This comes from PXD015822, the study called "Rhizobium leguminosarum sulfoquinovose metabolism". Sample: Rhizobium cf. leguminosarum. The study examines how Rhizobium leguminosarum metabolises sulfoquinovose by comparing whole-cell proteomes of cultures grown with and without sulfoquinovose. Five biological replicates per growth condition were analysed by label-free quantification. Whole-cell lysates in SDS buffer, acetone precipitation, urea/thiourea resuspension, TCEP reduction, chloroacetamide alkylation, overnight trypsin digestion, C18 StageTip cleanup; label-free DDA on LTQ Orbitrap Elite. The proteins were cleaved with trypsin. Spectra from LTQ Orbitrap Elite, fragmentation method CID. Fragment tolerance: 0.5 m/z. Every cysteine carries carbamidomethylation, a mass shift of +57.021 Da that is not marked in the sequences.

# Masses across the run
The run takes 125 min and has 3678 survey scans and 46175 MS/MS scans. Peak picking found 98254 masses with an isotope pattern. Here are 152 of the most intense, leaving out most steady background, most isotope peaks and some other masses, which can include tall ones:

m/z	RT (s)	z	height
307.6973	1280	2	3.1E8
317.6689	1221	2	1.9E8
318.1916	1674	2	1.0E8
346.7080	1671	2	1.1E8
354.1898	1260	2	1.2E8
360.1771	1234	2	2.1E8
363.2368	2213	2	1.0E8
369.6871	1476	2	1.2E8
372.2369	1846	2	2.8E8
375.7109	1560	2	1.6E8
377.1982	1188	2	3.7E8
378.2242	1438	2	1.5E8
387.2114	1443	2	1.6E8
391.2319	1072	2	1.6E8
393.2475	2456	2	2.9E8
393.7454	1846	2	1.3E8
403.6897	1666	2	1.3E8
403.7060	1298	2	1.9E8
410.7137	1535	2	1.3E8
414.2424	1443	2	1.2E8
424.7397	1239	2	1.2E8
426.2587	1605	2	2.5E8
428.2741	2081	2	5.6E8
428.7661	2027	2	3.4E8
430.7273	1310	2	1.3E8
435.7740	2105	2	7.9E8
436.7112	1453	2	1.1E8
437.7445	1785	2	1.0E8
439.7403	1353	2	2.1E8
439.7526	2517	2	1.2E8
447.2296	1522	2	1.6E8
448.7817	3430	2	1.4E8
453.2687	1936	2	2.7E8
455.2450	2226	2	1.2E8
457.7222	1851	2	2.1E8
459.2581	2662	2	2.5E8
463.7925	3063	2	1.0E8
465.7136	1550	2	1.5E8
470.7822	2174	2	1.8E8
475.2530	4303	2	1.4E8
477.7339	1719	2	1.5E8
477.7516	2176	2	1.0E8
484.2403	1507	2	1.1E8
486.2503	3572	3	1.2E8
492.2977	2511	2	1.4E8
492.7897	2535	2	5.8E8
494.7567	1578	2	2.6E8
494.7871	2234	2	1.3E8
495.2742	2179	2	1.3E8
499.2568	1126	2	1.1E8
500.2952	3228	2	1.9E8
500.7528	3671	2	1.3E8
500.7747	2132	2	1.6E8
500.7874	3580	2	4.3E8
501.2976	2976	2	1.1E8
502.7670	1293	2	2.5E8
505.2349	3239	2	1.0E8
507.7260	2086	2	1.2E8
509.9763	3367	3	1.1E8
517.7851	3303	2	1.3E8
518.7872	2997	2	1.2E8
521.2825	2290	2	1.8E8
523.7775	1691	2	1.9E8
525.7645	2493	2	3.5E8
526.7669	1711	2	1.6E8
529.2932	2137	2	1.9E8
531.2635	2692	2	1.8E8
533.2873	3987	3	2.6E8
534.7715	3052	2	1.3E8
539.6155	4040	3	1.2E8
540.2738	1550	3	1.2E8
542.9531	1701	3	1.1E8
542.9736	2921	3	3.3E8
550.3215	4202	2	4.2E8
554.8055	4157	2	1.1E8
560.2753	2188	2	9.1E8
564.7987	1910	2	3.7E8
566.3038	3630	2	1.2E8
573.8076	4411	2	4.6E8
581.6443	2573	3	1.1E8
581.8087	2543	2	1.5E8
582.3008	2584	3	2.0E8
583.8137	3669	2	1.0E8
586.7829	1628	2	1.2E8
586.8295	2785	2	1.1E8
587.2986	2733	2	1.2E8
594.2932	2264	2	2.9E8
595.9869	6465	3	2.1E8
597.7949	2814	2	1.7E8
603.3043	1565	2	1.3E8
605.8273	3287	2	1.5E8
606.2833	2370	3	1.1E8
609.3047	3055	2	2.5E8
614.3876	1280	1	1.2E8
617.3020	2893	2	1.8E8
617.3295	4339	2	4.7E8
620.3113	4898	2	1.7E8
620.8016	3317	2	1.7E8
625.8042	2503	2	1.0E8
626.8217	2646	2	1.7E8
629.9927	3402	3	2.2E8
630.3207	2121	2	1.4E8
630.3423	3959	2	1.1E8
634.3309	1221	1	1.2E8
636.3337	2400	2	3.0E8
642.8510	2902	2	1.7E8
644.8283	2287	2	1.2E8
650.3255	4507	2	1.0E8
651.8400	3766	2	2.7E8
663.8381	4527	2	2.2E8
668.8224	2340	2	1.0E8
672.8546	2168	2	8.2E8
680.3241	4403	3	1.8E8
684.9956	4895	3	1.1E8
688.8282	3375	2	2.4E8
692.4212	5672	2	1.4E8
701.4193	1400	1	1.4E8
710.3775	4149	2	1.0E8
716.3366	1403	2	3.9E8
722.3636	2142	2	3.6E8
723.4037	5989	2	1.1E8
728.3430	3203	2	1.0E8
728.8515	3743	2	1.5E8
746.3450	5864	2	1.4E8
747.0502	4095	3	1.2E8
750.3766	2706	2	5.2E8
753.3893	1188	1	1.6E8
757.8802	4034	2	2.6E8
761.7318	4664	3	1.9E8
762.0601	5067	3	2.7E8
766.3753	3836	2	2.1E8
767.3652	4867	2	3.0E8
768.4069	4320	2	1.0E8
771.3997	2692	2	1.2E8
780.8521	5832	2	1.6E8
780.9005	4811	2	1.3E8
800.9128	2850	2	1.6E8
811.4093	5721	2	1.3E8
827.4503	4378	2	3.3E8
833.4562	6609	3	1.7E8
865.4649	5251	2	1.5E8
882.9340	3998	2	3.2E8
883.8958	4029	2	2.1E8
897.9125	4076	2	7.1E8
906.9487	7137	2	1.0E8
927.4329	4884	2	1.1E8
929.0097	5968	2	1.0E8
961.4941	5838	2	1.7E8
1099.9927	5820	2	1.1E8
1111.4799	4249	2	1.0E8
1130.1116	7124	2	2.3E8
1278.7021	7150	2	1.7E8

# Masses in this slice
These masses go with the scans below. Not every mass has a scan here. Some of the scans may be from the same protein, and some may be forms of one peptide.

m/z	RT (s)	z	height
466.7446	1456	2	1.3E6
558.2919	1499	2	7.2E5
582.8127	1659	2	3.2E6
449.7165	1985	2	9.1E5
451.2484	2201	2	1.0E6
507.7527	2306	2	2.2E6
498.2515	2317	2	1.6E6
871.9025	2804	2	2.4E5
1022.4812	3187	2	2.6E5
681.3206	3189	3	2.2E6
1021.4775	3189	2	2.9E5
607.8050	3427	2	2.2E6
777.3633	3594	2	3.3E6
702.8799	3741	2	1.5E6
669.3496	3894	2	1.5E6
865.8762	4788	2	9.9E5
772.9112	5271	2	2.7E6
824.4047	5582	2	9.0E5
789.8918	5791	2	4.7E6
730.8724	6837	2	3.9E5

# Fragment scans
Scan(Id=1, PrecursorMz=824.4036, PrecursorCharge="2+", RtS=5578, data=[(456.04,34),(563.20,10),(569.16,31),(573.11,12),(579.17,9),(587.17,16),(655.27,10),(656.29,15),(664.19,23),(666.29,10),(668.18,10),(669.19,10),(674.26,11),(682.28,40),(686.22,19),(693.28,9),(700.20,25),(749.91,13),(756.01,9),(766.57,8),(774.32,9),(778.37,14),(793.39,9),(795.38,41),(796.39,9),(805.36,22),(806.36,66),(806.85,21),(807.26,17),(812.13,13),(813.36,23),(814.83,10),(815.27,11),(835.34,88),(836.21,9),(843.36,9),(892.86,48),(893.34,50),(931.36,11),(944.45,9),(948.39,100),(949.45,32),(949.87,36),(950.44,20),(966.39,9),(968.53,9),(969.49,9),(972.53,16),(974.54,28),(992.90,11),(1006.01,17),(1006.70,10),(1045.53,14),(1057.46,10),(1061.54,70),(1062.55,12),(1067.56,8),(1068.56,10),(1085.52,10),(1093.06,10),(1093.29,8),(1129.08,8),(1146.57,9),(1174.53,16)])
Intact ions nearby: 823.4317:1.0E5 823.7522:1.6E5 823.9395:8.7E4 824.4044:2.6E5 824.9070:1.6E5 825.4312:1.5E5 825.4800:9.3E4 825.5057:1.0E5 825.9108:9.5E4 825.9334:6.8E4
Matched peaks: 563.20: y4; 664.19: y5; 778.37: y6; 835.34: y7; 948.39: y8; 1061.54: y9; 1174.53: y10; 587.17: b6; 700.20: b7; 813.36: b8; 1085.52: b11; 931.36: y8-NH3; 456.04: b5-H2O; 569.16: b6-H2O; 682.28: b7-H2O; 795.38: b8-H2O; 966.39: b10-H2O; 815.27: precursor-H2O 2+; 796.39: b8-H2O iso1; 836.21: y7 iso1; 949.45: y8 iso1; 1062.55: y9 iso1
Best candidate: ETGADIILGNTYHLM, probability 0.99

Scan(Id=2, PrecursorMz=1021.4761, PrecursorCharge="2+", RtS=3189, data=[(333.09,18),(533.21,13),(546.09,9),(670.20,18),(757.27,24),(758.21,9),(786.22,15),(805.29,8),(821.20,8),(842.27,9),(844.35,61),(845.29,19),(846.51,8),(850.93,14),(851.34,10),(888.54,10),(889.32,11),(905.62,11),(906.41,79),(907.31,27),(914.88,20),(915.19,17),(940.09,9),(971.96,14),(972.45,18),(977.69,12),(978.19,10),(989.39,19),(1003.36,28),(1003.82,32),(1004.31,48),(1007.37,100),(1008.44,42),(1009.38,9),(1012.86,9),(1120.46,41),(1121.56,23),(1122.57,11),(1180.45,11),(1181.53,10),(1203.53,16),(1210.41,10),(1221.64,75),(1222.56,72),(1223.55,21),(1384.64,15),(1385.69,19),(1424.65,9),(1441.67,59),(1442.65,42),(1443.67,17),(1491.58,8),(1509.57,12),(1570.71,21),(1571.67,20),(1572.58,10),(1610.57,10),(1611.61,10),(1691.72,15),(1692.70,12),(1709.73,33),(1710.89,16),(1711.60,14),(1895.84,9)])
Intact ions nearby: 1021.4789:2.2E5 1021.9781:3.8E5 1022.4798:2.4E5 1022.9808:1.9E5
Matched peaks: 333.09: y2; 533.21: y4; 670.20: y5; 757.27: y6; 844.35: y7; 1007.37: y8; 1120.46: y9; 1221.64: y10; 1384.64: y11; 1441.67: y12; 1570.71: y13; 914.88: y15 2+; 971.96: y16 2+; 821.20: b7; 1509.57: b13; 1610.57: b14; 1709.73: b15; 1895.84: b16; 989.39: y8-H2O; 1203.53: y10-H2O; 1424.65: y12-NH3; 1180.45: b10-H2O; 1491.58: b13-H2O; 1691.72: b15-H2O; 758.21: y6 iso1; 845.29: y7 iso1; 1008.44: y8 iso1; 1121.56: y9 iso1; 1181.53: b10-H2O iso1; 1222.56: y10 iso1; 1442.65: y12 iso1; 1571.67: y13 iso1; 1611.61: b14 iso1; 1710.89: b15 iso1
Best candidate: VNEEEGYTLYSSHTVWK, probability 0.99

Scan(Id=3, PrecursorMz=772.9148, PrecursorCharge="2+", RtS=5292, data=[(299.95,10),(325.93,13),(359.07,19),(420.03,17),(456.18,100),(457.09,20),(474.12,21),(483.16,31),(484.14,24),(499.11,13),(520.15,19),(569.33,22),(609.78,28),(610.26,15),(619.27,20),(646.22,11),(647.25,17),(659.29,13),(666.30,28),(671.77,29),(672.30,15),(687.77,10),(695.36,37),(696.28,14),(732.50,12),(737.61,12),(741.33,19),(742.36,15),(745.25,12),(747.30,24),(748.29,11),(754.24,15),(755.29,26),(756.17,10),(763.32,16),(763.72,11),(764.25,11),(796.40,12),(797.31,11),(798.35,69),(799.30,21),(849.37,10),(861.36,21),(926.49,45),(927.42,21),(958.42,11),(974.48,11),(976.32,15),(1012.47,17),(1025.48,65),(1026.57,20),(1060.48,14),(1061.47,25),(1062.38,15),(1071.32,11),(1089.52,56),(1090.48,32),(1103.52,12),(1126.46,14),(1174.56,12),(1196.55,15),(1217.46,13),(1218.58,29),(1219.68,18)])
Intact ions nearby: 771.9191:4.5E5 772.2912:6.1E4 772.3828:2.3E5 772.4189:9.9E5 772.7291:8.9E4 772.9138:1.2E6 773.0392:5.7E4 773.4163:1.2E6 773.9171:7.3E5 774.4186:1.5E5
Matched peaks: 359.07: y3; 456.18: y4; 569.33: y5; 741.33: y7; 798.35: y8; 926.49: y9; 1025.48: y10; 671.77: y13 2+; 520.15: b5; 619.27: b6; 747.30: b7; 861.36: b9; 976.32: b10; 1089.52: b11; 666.30: y6-H2O; 958.42: b10-H2O; 763.72: precursor-H2O 2+; 457.09: y4 iso1; 748.29: b7 iso1; 799.30: y8 iso1; 927.42: y9 iso1; 1026.57: y10 iso1; 1090.48: b11 iso1
Best candidate: AMFGIVQGGDIPALR, probability 0.99

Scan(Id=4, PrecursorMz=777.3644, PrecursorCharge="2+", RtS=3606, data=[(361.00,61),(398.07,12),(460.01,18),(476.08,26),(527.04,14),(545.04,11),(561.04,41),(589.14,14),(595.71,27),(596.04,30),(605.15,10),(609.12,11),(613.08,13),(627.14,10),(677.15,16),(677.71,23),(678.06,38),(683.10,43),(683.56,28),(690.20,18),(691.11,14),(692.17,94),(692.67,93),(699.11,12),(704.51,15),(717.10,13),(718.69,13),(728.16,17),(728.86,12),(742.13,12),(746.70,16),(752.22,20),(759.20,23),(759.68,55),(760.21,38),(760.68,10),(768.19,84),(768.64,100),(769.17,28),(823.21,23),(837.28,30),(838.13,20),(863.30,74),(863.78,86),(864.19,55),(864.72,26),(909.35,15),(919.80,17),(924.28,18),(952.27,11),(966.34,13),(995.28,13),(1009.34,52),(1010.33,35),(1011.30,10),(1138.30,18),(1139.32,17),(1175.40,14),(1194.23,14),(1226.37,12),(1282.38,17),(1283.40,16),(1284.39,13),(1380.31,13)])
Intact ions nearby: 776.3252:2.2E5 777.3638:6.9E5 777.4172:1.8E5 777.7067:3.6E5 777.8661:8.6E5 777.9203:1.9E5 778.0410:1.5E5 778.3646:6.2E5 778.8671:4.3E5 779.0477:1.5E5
Matched peaks: 361.00: y2; 460.01: y3; 561.04: y4; 690.20: y5; 837.28: y6; 952.27: y7; 1009.34: y8; 1138.30: y9; 1282.38: y11; 692.17: y12 2+; 545.04: b6; 717.10: b8; 398.07: b5-H2O; 527.04: b6-H2O; 699.11: b8-H2O; 1175.40: b12-H2O; 768.64: precursor-H2O 2+; 838.13: y6 iso1; 1010.33: y8 iso1; 1283.40: y11 iso1
Best candidate: VATGSEGDFETVWR, probability 0.99

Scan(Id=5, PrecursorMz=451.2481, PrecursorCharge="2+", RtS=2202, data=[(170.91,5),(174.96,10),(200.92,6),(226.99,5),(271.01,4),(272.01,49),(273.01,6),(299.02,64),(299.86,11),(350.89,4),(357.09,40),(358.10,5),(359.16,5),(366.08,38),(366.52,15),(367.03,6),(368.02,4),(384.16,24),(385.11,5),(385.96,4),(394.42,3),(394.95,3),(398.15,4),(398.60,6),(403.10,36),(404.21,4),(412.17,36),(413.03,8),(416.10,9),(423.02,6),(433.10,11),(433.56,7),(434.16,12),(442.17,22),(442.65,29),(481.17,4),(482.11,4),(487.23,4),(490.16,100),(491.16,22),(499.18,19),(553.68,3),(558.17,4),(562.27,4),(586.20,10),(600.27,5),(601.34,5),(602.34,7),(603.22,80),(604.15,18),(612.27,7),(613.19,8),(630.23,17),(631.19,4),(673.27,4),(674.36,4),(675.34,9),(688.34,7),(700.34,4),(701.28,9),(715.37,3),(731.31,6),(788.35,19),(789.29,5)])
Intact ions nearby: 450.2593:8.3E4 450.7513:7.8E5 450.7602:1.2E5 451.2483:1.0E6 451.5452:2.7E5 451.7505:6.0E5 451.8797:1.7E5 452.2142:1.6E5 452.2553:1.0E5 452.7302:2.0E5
Matched peaks: 174.96: y1; 272.01: y2; 403.10: y3; 490.16: y4; 603.22: y5; 731.31: y6; 366.08: y6 2+; 788.35: y7; 299.02: b3; 412.17: b4; 499.18: b5; 630.23: b6; 586.20: y5-NH3; 481.17: b5-H2O; 482.11: b5-NH3; 612.27: b6-H2O; 613.19: b6-NH3; 271.01: a3; 384.16: a4; 442.17: precursor-H2O 2+; 404.21: y3 iso1; 413.03: b4 iso1; 491.16: y4 iso1; 604.15: y5 iso1; 631.19: b6 iso1; 789.29: y7 iso1
Best candidate: LGQISMPR, probability 0.99

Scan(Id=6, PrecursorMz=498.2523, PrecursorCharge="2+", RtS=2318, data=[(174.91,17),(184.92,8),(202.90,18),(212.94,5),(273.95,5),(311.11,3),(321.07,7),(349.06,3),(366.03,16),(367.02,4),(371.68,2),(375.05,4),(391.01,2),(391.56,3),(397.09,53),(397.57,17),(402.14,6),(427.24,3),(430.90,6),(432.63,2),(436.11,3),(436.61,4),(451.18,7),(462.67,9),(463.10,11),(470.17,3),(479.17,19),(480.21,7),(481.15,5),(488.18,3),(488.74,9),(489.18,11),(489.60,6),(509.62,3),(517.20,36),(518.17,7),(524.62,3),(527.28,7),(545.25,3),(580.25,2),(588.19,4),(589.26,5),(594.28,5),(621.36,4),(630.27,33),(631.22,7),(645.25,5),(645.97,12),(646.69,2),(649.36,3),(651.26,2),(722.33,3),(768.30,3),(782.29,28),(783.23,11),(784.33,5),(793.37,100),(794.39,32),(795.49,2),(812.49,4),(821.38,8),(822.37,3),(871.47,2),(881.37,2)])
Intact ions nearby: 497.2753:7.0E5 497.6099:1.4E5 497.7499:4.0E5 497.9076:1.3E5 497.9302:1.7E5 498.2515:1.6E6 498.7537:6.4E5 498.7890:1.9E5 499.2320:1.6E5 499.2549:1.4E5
Matched peaks: 402.14: y3; 517.20: y4; 630.27: y5; 793.37: y6; 397.09: y6 2+; 463.10: y7 2+; 202.90: b2; 366.03: b3; 479.17: b4; 594.28: b5; 722.33: b6; 821.38: b7; 184.92: b2-H2O; 451.18: a4; 174.91: y1 or a2; 489.18: precursor-H2O 2+; 367.02: b3 iso1; 480.21: b4 iso1; 518.17: y4 iso1; 631.22: y5 iso1; 794.39: y6 iso1; 822.37: b7 iso1
Best candidate: AMYLDQVR, probability 0.99

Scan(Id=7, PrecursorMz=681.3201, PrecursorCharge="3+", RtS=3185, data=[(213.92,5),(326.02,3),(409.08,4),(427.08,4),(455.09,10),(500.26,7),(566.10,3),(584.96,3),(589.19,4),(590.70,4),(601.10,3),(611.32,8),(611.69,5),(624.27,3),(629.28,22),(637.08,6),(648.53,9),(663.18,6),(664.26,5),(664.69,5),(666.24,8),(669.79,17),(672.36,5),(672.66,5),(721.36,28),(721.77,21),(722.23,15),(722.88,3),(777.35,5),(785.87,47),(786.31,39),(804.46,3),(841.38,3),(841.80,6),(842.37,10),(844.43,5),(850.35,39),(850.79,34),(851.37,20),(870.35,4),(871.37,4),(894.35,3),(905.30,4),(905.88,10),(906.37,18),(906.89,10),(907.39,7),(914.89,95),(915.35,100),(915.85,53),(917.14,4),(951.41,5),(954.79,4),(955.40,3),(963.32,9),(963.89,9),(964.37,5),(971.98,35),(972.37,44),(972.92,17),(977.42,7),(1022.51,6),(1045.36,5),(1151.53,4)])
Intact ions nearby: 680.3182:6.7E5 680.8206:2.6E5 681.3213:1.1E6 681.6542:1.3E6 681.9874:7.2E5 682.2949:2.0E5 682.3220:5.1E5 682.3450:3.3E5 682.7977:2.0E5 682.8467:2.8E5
The same neutral mass as scan 2, in a different charge state and at about the same time. Recurring here: that scan's y7, y15 2+ and y16 2+.
Matched peaks: 844.43: y7; 611.32: y10 2+; 721.36: y12 2+; 785.87: y13 2+; 850.35: y14 2+; 915.35: y15 2+; 972.37: y16 2+; 648.53: y16 3+; 601.10: b5; 905.88: y15-H2O 2+; 455.09: b4-NH3; 963.32: y16-H2O 2+ or y16-NH3 2+
Best candidate: VNEEEGYTLYSSHTVWK, probability 0.90

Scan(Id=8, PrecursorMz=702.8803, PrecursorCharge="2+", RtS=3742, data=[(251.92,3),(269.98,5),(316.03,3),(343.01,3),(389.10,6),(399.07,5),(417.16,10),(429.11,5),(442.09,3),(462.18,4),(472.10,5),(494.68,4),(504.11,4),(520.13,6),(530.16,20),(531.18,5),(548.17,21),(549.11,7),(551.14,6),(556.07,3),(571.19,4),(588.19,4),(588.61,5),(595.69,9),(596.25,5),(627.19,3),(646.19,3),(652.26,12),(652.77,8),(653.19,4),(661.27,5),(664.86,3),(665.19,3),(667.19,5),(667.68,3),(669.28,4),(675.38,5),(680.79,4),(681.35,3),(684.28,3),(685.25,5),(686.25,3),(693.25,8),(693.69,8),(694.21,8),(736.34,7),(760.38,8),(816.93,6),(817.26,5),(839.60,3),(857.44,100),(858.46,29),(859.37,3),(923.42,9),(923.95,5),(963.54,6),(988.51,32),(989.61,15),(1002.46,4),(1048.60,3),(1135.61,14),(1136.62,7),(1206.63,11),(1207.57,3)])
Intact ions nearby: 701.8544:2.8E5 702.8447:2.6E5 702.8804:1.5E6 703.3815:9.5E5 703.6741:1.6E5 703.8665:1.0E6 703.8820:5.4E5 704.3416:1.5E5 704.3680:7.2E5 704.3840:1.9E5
Matched peaks: 661.27: y7; 760.38: y8; 857.44: y9; 988.51: y10; 1135.61: y11; 1206.63: y12; 652.26: y13 2+; 417.16: b4; 548.17: b5; 399.07: b4-H2O; 530.16: b5-H2O; 627.19: b6-H2O; 389.10: a4; 520.13: a5; 693.69: precursor-H2O 2+; 549.11: b5 iso1; 858.46: y9 iso1; 989.61: y10 iso1; 1136.62: y11 iso1; 1207.57: y12 iso1
Best candidate: TPAFMPVGTVGTVK, probability 0.99

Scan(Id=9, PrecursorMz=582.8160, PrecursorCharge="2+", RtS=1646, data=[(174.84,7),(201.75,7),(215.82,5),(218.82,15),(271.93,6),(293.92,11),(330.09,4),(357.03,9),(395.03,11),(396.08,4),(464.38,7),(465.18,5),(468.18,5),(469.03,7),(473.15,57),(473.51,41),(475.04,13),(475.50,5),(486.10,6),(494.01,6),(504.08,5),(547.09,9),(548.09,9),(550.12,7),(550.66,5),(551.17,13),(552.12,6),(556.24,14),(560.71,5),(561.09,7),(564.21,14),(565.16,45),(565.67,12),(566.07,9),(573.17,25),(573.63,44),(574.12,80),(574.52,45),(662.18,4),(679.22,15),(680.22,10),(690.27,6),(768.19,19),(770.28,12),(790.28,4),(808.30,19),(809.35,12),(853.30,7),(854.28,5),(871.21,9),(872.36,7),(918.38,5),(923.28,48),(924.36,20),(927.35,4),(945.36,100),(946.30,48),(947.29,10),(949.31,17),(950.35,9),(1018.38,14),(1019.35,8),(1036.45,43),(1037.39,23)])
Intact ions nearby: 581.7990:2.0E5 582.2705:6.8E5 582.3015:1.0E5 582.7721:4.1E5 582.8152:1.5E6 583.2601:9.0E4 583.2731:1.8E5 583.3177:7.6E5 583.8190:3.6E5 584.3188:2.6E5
Matched peaks: 293.92: y2; 395.03: y3; 551.17: y5; 679.22: y6; 808.30: y7; 923.28: y8; 1036.45: y9; 357.03: b3; 486.10: b4; 770.28: b7; 871.21: b8; 1018.38: b9; 662.18: y6-NH3; 790.28: y7-H2O; 468.18: b4-H2O; 469.03: b4-NH3; 853.30: b8-H2O; 574.12: precursor-H2O 2+; 574.52: precursor-NH3 2+; 552.12: y5 iso1; 809.35: y7 iso1; 924.36: y8 iso1; 1037.39: y9 iso1
Best candidate: KLDEQGVTFK, probability 0.99

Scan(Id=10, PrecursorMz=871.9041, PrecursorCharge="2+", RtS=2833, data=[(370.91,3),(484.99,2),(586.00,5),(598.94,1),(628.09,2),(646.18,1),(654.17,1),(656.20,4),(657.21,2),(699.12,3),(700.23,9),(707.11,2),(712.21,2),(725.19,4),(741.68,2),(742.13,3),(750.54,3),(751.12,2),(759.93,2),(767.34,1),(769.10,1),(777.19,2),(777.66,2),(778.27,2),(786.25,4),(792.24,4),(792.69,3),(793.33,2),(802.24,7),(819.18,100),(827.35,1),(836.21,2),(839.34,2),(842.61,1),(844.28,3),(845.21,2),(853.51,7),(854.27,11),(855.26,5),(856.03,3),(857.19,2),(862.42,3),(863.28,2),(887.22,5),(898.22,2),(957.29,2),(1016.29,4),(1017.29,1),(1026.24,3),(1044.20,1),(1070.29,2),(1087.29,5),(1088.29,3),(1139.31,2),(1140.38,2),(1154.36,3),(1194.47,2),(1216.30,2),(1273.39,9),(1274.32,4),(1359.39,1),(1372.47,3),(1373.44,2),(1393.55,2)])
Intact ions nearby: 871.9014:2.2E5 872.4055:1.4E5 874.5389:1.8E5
Matched peaks: 586.00: y5; 699.12: y6; 786.25: y7; 887.22: y8; 1087.29: y10; 1273.39: y12; 1372.47: y13; 370.91: b3; 656.20: b6; 957.29: b9; 1393.55: b13; 741.68: y14-H2O 2+; 1026.24: b10-H2O; 1139.31: b11-H2O; 1088.29: y10 iso1; 1274.32: y12 iso1; 1373.44: y13 iso1
Best candidate: IEQVGEAETSIHVCGN, probability 0.99

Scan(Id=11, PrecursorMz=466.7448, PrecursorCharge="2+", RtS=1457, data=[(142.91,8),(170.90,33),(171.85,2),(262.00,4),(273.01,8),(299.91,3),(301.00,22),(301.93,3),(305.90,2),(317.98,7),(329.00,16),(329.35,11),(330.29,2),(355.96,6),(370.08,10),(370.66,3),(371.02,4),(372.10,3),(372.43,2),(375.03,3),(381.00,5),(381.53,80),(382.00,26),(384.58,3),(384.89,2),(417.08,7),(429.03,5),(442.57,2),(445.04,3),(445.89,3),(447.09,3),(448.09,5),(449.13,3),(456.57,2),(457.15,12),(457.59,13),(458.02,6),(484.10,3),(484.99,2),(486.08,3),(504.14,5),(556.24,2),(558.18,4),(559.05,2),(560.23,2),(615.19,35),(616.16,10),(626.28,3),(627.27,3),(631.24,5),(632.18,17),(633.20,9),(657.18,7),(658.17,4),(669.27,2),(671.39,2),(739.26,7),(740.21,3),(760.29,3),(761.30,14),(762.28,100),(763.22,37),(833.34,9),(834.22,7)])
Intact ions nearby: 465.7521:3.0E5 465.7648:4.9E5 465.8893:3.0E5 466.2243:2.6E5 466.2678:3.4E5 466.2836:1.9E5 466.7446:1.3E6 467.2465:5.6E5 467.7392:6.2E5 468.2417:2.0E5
Matched peaks: 301.00: y3; 558.18: y5; 615.19: y6; 762.28: y7; 381.53: y7 2+; 833.34: y8; 170.90: b2; 317.98: b3; 375.03: b4; 504.14: b5; 632.18: b6; 486.08: b5-H2O; 457.59: precursor-H2O 2+; 616.16: y6 iso1; 633.20: b6 iso1; 763.22: y7 iso1
Best candidate: VAFGEQPGK, probability 0.99

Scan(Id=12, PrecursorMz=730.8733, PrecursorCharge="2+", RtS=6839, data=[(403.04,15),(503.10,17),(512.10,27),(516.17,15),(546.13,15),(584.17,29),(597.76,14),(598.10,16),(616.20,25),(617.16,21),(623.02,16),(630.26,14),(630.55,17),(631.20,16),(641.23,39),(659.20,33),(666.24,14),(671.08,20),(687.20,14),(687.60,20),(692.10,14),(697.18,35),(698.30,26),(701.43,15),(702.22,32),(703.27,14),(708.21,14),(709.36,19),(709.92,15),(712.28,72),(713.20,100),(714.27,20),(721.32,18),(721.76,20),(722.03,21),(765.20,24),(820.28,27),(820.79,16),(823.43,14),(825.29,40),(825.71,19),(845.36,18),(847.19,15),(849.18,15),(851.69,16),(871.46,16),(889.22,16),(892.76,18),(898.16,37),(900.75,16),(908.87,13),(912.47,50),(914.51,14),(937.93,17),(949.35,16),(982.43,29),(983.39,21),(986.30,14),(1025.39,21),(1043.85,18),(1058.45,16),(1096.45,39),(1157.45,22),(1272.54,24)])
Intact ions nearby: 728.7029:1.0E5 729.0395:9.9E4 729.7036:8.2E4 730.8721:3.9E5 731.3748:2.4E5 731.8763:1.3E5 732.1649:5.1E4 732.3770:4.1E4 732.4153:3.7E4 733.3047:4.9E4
Matched peaks: 403.04: y4; 616.20: y6; 820.28: y8; 949.35: y9; 1096.45: y10; 512.10: b5; 641.23: b6; 845.36: b8; 1058.45: b10; 1157.45: b11; 1272.54: b12; 722.03: precursor-H2O 2+
Best candidate: GPPIFEGFNVVDGI, probability 0.99

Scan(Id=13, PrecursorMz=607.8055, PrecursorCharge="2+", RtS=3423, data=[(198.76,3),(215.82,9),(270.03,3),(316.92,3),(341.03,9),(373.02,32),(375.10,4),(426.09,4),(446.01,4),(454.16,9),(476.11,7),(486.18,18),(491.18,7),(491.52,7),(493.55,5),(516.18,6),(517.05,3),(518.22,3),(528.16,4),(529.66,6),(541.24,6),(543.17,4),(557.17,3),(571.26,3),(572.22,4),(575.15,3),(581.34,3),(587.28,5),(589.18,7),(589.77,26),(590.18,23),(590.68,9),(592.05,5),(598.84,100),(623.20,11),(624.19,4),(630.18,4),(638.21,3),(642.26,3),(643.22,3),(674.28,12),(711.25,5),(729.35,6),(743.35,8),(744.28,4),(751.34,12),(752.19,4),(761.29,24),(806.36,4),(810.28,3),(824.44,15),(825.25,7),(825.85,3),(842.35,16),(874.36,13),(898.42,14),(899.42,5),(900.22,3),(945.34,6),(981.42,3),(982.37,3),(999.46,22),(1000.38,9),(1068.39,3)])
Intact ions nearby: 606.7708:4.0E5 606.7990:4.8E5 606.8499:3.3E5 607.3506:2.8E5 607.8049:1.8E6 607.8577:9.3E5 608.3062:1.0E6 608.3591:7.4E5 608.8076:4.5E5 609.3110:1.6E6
Matched peaks: 375.10: y3; 476.11: y4; 623.20: y5; 751.34: y6; 898.42: y7; 999.46: y8; 557.17: y9 2+; 1068.39: b9; 981.42: y8-H2O; 982.37: y8-NH3; 575.15: b5-NH3; 711.25: a6; 598.84: precursor-H2O 2+; 624.19: y5 iso1; 752.19: y6 iso1; 899.42: y7 iso1; 1000.38: y8 iso1
Best candidate: TNTFQFTLDK, probability 0.99

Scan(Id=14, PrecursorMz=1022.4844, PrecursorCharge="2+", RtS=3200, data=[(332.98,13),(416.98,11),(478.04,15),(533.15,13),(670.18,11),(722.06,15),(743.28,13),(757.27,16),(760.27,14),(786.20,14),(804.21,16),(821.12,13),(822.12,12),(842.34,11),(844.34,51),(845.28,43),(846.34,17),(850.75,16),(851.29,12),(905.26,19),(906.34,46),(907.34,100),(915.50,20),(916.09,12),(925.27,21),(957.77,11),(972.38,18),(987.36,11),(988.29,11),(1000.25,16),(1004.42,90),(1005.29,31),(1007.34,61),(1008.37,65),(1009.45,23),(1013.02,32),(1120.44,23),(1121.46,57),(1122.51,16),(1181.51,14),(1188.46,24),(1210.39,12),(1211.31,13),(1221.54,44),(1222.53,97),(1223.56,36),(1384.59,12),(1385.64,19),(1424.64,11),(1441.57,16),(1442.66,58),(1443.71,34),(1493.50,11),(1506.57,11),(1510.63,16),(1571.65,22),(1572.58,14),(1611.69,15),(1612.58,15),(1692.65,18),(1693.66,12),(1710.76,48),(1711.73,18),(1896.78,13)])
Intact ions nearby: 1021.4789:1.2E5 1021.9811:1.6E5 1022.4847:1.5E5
Matched peaks: 332.98: y2; 533.15: y4; 670.18: y5; 757.27: y6; 844.34: y7; 1007.34: y8; 1120.44: y9; 1221.54: y10; 1384.59: y11; 1441.57: y12; 786.20: y13 2+; 972.38: y16 2+; 1510.63: b13; 1611.69: b14; 1710.76: b15; 1896.78: b16; 1424.64: y12-NH3; 804.21: b7-H2O; 905.26: b8-H2O; 1181.51: b10-H2O; 1493.50: b13-NH3; 1692.65: b15-H2O; 1013.02: precursor-H2O 2+; 1612.58: b14 iso1; 1711.73: b15 iso1
Best candidate: VN(deam)EEEGYTLYSSHTVWK selected as M+1, probability 0.90

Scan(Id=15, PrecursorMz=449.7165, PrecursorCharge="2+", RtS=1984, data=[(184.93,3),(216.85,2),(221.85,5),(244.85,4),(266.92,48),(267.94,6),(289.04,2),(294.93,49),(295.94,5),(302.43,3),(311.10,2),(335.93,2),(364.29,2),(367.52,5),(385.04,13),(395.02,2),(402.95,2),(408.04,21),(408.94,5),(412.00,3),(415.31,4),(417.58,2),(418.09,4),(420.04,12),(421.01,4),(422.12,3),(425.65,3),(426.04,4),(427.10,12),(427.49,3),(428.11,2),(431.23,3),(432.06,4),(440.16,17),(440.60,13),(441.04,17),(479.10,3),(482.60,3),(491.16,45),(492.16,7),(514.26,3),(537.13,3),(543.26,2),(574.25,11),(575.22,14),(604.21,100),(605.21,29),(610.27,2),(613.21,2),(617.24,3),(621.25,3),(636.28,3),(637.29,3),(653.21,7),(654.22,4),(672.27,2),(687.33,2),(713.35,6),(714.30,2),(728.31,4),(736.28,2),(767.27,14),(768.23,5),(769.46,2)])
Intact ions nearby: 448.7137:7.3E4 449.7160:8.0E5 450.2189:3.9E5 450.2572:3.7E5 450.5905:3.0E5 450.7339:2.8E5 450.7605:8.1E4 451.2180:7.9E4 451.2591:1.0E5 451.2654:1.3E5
Matched peaks: 289.04: y2; 420.04: y3; 491.16: y4; 604.21: y5; 767.27: y6; 294.93: b2; 408.04: b3; 479.10: b4; 610.27: b5; 266.92: a2; 440.60: precursor-H2O 2+; 408.94: b3 iso1; 421.01: y3 iso1; 492.16: y4 iso1; 605.21: y5 iso1; 768.23: y6 iso1
Best candidate: MYIAMNR, probability 0.99

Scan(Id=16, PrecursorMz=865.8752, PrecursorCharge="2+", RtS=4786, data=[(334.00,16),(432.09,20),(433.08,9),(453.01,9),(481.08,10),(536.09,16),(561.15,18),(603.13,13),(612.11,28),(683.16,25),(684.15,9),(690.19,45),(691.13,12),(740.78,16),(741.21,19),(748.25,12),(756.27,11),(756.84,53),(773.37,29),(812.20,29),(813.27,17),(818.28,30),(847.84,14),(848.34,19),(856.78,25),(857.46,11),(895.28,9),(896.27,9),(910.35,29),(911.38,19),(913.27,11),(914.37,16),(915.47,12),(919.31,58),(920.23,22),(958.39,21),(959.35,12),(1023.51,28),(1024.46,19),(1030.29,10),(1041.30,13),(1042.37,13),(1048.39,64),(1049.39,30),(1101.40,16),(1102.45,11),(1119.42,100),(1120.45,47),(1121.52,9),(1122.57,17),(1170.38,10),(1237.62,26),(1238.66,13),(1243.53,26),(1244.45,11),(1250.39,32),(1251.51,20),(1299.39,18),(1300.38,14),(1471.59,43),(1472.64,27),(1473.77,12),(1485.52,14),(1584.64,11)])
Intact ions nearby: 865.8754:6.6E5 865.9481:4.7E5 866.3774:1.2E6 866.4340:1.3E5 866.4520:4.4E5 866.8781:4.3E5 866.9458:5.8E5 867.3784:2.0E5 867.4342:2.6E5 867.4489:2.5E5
Matched peaks: 432.09: y3; 561.15: y4; 690.19: y5; 818.28: y6; 919.31: y7; 1048.39: y8; 1119.42: y9; 1250.39: y10; 756.84: y12 2+; 334.00: b3; 481.08: b4; 612.11: b5; 683.16: b6; 812.20: b7; 913.27: b8; 1041.30: b9; 1170.38: b10; 1299.39: b11; 1485.52: b12; 1101.40: y9-H2O; 895.28: b8-H2O; 453.01: a4; 856.78: precursor-H2O 2+; 684.15: b6 iso1; 691.13: y5 iso1; 813.27: b7 iso1; 920.23: y7 iso1; 1049.39: y8 iso1; 1102.45: y9-H2O iso1; 1120.45: y9 iso1; 1251.51: y10 iso1; 1300.38: b11 iso1
Best candidate: FADFMAETQEEWAR, probability 0.99

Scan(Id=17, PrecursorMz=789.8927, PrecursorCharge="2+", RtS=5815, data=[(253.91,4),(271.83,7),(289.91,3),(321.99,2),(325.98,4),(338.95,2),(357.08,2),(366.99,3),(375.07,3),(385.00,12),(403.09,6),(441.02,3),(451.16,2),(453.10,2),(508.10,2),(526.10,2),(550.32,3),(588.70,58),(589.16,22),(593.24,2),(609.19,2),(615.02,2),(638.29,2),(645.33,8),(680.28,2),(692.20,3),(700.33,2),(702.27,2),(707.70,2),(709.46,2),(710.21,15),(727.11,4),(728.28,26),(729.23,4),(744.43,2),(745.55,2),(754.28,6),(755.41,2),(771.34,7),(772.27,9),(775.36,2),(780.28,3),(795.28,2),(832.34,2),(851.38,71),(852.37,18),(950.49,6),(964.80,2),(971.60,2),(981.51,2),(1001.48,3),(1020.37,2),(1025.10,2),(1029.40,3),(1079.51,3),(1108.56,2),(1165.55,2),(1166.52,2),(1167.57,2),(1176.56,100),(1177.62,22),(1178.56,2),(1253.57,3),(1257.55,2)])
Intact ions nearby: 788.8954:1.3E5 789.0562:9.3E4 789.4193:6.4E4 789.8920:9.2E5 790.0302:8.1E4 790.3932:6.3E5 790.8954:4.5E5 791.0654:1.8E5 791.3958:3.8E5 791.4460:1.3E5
Matched peaks: 451.16: y3; 550.32: y4; 754.28: y6; 851.38: y7; 950.49: y8; 1079.51: y9; 1176.56: y10; 588.70: y10 2+; 645.33: y11 2+; 289.91: b3; 403.09: b4; 728.28: b7; 1029.40: b10; 1257.55: b12; 680.28: y5-NH3; 385.00: b4-H2O; 710.21: b7-H2O; 375.07: a4; 1001.48: a10; 729.23: b7 iso1; 755.41: y6 iso1; 852.37: y7 iso1; 1177.62: y10 iso1
Best candidate: DSSLPEVPGFVEFR, probability 0.99

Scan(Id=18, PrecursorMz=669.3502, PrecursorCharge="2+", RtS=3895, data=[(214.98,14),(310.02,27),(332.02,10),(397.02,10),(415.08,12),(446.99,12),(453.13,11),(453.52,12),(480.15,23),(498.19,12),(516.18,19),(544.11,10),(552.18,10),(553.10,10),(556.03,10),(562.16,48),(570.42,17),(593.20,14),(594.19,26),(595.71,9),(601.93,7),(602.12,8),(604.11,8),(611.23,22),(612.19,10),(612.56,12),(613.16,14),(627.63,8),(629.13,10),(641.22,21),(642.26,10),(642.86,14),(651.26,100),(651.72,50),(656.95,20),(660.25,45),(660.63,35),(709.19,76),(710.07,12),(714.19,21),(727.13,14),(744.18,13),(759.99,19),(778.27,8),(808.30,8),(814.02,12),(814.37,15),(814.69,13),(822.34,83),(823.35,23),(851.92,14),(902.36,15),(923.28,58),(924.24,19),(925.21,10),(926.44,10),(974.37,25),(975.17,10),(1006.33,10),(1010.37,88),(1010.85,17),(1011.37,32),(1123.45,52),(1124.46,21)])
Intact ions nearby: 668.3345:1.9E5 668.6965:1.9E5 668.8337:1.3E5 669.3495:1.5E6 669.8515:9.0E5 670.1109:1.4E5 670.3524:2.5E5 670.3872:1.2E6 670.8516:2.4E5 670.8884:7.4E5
Matched peaks: 332.02: y3; 446.99: y4; 594.19: y5; 709.19: y6; 822.34: y7; 923.28: y8; 1010.37: y9; 1123.45: y10; 562.16: y10 2+; 214.98: b2; 415.08: b4; 516.18: b5; 744.18: b7; 1006.33: b9; 310.02: b3-H2O; 498.19: b5-H2O; 611.23: b6-H2O; 660.25: precursor-H2O 2+; 612.19: b6-H2O iso1; 710.07: y6 iso1; 823.35: y7 iso1; 924.24: y8 iso1; 1124.46: y10 iso1
Best candidate: LTISTIDFDGQK, probability 0.99

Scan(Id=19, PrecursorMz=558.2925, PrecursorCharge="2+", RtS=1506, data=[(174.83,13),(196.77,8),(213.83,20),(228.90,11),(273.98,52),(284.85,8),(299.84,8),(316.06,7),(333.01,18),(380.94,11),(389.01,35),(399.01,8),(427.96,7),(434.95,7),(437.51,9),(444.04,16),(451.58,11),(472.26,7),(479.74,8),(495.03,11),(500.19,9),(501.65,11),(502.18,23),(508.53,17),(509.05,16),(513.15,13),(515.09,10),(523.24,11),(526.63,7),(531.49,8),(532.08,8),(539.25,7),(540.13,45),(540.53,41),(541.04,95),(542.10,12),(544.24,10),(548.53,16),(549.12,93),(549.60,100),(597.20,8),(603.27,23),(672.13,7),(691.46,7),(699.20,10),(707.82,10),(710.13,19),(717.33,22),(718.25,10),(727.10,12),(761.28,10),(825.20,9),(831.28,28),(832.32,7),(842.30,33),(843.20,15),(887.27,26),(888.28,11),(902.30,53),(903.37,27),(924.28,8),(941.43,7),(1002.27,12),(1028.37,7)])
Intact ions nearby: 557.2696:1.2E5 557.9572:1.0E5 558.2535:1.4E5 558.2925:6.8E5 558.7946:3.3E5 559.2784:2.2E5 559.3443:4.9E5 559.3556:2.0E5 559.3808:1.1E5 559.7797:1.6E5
Matched peaks: 174.83: y1; 273.98: y2; 389.01: y3; 502.18: y4; 603.27: y5; 717.33: y6; 831.28: y7; 902.30: y8; 451.58: y8 2+; 213.83: b2; 284.85: b3; 399.01: b4; 513.15: b5; 727.10: b7; 842.30: b8; 941.43: b9; 196.77: b2-NH3; 380.94: b4-H2O; 495.03: b5-H2O; 597.20: b6-NH3; 710.13: b7-NH3; 825.20: b8-NH3; 924.28: b9-NH3; 699.20: y6-H2O or a7; 549.12: precursor-H2O 2+; 718.25: y6 iso1; 832.32: y7 iso1; 843.20: b8 iso1; 903.37: y8 iso1
Best candidate: VNANNTIDVR, probability 0.95

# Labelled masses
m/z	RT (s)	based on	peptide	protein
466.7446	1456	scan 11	VAFGEQPGK	tgt
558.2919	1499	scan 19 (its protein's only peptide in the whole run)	VNANNTIDVR	PilZ domain-containing protein (A0A179BGK5) (rests on one peptide)
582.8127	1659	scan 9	KLDEQGVTFK	tgt
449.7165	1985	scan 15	MYIAMNR	Antibiotic biosynthesis monooxygenase (A0A1S9GT16)
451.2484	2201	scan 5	LGQISMPR	tgt
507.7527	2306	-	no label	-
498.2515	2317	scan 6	AMYLDQVR	tgt
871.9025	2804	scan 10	IEQVGEAETSIHVCGN	Sugar ABC transporter ATP-binding protein (A0A4Q1TFQ6)
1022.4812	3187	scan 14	VN(deam)EEEGYTLYSSHTVWK selected as M+1	Antibiotic biosynthesis monooxygenase (A0A1S9GT16)
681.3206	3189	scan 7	VNEEEGYTLYSSHTVWK	Antibiotic biosynthesis monooxygenase (A0A1S9GT16)
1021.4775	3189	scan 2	VNEEEGYTLYSSHTVWK	Antibiotic biosynthesis monooxygenase (A0A1S9GT16)
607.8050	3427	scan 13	TNTFQFTLDK	tgt
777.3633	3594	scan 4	VATGSEGDFETVWR	Antibiotic biosynthesis monooxygenase (A0A1S9GT16)
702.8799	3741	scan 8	TPAFMPVGTVGTVK	tgt
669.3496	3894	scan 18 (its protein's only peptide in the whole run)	LTISTIDFDGQK	Endonuclease (A0A179BQX9) (rests on one peptide)
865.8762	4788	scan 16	FADFMAETQEEWAR	tgt
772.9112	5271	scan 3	AMFGIVQGGDIPALR	tgt
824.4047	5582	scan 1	ETGADIILGNTYHLM	tgt
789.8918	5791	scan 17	DSSLPEVPGFVEFR	Antibiotic biosynthesis monooxygenase (A0A1S9GT16)
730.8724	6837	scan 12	GPPIFEGFNVVDGI	Antibiotic biosynthesis monooxygenase (A0A1S9GT16)

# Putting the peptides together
- Scans 1, 3, 5, 6, 8, 9, 11, 13 and 16: 9 peptides of Queuine tRNA-ribosyltransferase (tgt, A0A179BER9, Rhizobium leguminosarum). These scans cover residues 2-11, 18-25, 30-66, 107-116, 175-198 and 357-370 of its 376 residues.
- Scans 2, 4, 7, 12, 14, 15 and 17: 5 peptides of Antibiotic biosynthesis monooxygenase (EV131_110219, A0A1S9GT16, Rhizobium laguerreae). These scans cover residues 1-7, 10-23, 26-39, 45-61 and 91-104 of its 104 residues.